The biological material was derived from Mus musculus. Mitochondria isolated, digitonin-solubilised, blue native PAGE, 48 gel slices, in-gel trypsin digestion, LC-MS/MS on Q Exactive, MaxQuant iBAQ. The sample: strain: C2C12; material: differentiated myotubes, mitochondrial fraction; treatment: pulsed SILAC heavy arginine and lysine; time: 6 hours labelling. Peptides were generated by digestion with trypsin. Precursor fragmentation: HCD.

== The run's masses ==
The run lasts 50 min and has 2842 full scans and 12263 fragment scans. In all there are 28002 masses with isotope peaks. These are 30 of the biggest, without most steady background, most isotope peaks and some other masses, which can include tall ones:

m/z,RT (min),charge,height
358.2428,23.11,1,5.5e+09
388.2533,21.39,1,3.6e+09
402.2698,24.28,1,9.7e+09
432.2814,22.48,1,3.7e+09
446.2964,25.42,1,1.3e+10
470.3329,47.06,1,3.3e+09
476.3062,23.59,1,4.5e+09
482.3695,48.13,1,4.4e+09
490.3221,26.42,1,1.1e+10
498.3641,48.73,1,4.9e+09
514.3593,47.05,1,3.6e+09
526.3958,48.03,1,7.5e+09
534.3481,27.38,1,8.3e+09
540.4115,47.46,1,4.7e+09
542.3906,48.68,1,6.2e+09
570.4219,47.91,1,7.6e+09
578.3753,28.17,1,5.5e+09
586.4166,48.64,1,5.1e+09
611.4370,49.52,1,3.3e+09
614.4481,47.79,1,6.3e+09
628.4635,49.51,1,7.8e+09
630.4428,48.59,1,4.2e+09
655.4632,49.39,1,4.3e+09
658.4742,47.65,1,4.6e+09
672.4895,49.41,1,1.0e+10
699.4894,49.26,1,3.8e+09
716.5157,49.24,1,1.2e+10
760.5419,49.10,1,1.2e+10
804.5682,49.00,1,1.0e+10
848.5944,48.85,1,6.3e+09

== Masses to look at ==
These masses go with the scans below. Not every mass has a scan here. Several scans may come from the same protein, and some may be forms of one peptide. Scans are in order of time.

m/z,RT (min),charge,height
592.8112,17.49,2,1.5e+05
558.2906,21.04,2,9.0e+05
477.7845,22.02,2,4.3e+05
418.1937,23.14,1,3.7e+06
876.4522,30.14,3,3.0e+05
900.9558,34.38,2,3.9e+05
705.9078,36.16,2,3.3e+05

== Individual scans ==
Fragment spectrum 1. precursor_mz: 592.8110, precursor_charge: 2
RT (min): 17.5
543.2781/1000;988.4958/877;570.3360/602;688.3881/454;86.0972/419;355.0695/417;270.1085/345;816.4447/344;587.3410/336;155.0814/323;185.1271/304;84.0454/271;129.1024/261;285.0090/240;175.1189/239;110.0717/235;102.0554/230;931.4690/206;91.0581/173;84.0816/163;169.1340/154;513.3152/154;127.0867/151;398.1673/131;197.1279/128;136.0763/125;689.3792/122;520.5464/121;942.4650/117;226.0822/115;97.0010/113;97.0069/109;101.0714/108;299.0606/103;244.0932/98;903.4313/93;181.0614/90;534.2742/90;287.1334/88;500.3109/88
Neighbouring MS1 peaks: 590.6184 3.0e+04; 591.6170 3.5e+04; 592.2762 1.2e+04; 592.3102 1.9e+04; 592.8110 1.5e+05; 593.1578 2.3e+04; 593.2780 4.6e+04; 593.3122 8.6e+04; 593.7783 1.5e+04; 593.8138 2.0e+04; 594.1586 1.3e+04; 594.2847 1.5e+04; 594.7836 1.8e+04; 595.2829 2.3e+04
Ion assignments:
y(1) 185.13
y(4) 500.31
y(5) 587.34
y(6) 688.39
y(7) 816.44
y(8) 931.47
y(9) 988.50
y(10)++ 543.28
b(2) 197.13
y(10)-H2O++ 534.27
a(2) 169.13
int. PG-CO 127.09
int. PG 155.08
int. DQ 244.09
int. PGD 270.11
int. PGDQ 398.17
imm(Q-NH3) 84.05
imm(L/I) 86.10
imm(Q) 101.07
Peptide matches: {"VPGDQTSTTIR[Label:13C(6)15N(4)]": 0.99}

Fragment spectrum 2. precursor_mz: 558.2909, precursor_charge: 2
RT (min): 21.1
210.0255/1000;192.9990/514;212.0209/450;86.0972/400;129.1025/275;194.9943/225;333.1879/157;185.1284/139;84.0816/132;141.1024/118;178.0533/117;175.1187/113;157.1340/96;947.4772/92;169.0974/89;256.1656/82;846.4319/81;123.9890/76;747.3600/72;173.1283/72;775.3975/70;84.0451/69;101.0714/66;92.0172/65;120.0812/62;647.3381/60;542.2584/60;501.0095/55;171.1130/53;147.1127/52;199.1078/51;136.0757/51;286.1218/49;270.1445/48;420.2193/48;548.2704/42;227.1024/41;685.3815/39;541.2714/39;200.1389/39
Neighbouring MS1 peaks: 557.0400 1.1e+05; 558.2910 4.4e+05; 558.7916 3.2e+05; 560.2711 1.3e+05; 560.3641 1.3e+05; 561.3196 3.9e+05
Ion assignments:
y(1) 185.13
y(4) 548.27
y(5) 647.34
y(6) 775.40
y(7) 846.43
y(8) 947.48
b(2) 169.10
b(3) 270.14
a(2) 141.10
imm(E-H2O) 84.05
imm(Q) 101.07
imm(F) 120.08
Peptide matches: {"APTAQVESFR[Label:13C(6)15N(4)]": 0.90}

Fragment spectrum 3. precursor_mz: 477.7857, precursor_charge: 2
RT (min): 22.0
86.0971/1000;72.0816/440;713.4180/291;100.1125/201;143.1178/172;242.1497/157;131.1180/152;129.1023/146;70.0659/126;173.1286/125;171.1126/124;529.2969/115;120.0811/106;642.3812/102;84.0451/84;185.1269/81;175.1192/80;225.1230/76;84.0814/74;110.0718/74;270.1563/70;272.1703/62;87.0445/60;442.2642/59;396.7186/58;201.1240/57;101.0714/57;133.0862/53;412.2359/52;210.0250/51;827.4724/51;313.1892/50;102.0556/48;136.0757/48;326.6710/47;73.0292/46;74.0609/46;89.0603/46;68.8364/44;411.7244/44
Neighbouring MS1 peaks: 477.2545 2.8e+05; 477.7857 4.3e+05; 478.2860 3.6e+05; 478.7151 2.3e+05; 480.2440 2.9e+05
Ion assignments:
y(1) 185.13
y(4) 442.26
y(5) 529.30
y(6) 642.38
y(7) 713.42
b(2) 242.15
b(3) 313.19
y(8)-H2O++ 412.24
b(2)-NH3 225.12
int. LS-CO 173.13
int. LS 201.12
imm(Q-NH3) 84.05
imm(L/I) 86.10
imm(Q) 101.07
Peptide matches: {"IQALSGSLR[Label:13C(6)15N(4)]": 0.99}

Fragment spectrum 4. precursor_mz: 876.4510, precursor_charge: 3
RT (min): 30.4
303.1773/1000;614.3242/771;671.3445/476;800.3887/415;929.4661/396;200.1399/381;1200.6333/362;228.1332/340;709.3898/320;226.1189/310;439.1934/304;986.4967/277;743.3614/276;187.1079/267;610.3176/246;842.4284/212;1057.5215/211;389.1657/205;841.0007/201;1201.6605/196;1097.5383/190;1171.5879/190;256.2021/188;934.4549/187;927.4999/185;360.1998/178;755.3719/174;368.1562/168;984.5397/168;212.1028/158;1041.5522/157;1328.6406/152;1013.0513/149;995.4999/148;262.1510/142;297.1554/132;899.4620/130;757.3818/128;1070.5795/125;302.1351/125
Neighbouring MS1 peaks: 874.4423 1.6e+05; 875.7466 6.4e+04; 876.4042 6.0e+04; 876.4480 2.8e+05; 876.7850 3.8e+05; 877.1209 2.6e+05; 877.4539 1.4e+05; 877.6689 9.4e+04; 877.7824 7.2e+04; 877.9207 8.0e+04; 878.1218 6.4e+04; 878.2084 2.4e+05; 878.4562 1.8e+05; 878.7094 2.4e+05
Ion assignments:
y(16)++ 986.50
b(6) 757.38
b(9)-H2O 995.50
Peptide matches: {"LQIWDTAGQER[Label:13C(6)15N(4)]FR[Label:13C(6)15N(4)]SVTHAYYR[Label:13C(6)15N(4)]": 0.40, "DNVHGC[Carbamidomethyl]PFKVLISILQSC[Carbamidomethyl]RDLR": 0.05}

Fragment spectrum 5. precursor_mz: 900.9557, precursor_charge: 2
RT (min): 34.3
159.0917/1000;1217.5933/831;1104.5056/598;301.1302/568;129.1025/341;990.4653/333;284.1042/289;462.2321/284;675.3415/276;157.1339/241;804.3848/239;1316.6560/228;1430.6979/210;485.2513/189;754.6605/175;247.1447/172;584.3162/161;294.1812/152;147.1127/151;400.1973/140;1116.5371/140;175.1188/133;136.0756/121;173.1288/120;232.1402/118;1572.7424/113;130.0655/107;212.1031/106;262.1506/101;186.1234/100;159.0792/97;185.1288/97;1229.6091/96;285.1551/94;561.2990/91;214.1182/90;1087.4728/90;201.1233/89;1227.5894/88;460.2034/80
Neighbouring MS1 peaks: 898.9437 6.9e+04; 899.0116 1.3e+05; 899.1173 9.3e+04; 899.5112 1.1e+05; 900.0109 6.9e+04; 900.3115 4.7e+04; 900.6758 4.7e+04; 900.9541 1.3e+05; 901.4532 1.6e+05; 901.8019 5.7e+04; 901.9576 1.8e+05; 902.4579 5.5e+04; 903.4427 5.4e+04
Ion assignments:
y(1) 175.12
y(3) 462.23
y(4) 561.30
y(5) 675.34
y(6) 804.38
y(7) 990.47
y(8) 1104.51
y(9) 1217.59
y(10) 1316.66
y(11) 1430.70
b(2) 185.13
b(4) 485.25
b(5) 584.32
y(8)-NH3 1087.47
a(2) 157.13
int. VT-CO 173.13
int. NV-CO 186.12
int. VT 201.12
int. NV 214.12
int. WN 301.13
int. WNV 400.20
imm(W) 159.09
Peptide matches: {"AIWNVINWENVTE[Carbamidomethyl]R": 0.70}

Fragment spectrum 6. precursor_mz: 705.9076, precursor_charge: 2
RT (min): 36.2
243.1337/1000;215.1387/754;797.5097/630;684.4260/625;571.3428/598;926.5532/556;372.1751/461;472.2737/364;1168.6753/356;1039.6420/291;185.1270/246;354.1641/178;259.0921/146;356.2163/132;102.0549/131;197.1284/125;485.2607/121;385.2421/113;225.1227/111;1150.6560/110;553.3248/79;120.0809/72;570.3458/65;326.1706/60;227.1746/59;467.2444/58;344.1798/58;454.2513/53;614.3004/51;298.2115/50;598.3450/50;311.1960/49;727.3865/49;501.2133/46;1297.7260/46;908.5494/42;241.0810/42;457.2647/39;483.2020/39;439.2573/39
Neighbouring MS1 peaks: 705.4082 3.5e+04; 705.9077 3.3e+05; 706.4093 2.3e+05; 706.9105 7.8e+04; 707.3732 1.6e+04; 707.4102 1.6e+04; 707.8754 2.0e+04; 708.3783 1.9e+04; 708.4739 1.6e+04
Ion assignments:
y(1) 185.13
y(2) 298.21
y(3) 385.24
y(4) 472.27
y(5) 571.34
y(6) 684.43
y(7) 797.51
y(8) 926.55
y(9) 1039.64
y(10) 1168.68
y(11) 1297.73
b(2) 243.13
b(3) 372.18
b(4) 485.26
b(5) 614.30
b(6) 727.39
y(8)-H2O 908.55
b(2)-H2O 225.12
b(3)-H2O 354.16
b(4)-H2O 467.24
a(2) 215.14
a(3) 344.18
a(4) 457.26
int. LL 227.17
int. EE-H2O 241.08
int. EE 259.09
int. LEL 356.22
imm(E) 102.05
Peptide matches: {"LEELELLVSSLR[Label:13C(6)15N(4)]": 0.99}

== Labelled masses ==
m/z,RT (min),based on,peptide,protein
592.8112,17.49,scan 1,VPGDQTSTTIR[Label:13C(6)15N(4)],Tnc
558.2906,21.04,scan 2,APTAQVESFR[Label:13C(6)15N(4)],Tnc
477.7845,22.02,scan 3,IQALSGSLR[Label:13C(6)15N(4)],Tnc
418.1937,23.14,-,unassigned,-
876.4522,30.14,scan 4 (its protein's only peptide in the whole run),LQIWDTAGQER[Label:13C(6)15N(4)]FR[Label:13C(6)15N(4)]SVTHAYYR[Label:13C(6)15N(4)] (only a guess),"Rab26 (or a close relative), if the peptide is right (rests on one peptide)"
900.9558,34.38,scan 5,AIWNVINWENVTE[Carbamidomethyl]R (uncertain),"Sod2, if the peptide is right"
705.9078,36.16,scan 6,LEELELLVSSLR[Label:13C(6)15N(4)],Tnc

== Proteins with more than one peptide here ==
- Scans 1, 2, 3 and 6: 4 peptides of Tenascin (Tnc, Q80YX1). These scans cover residues 126-137, 670-680, 1641-1650 and 1864-1872 of its 2110 residues.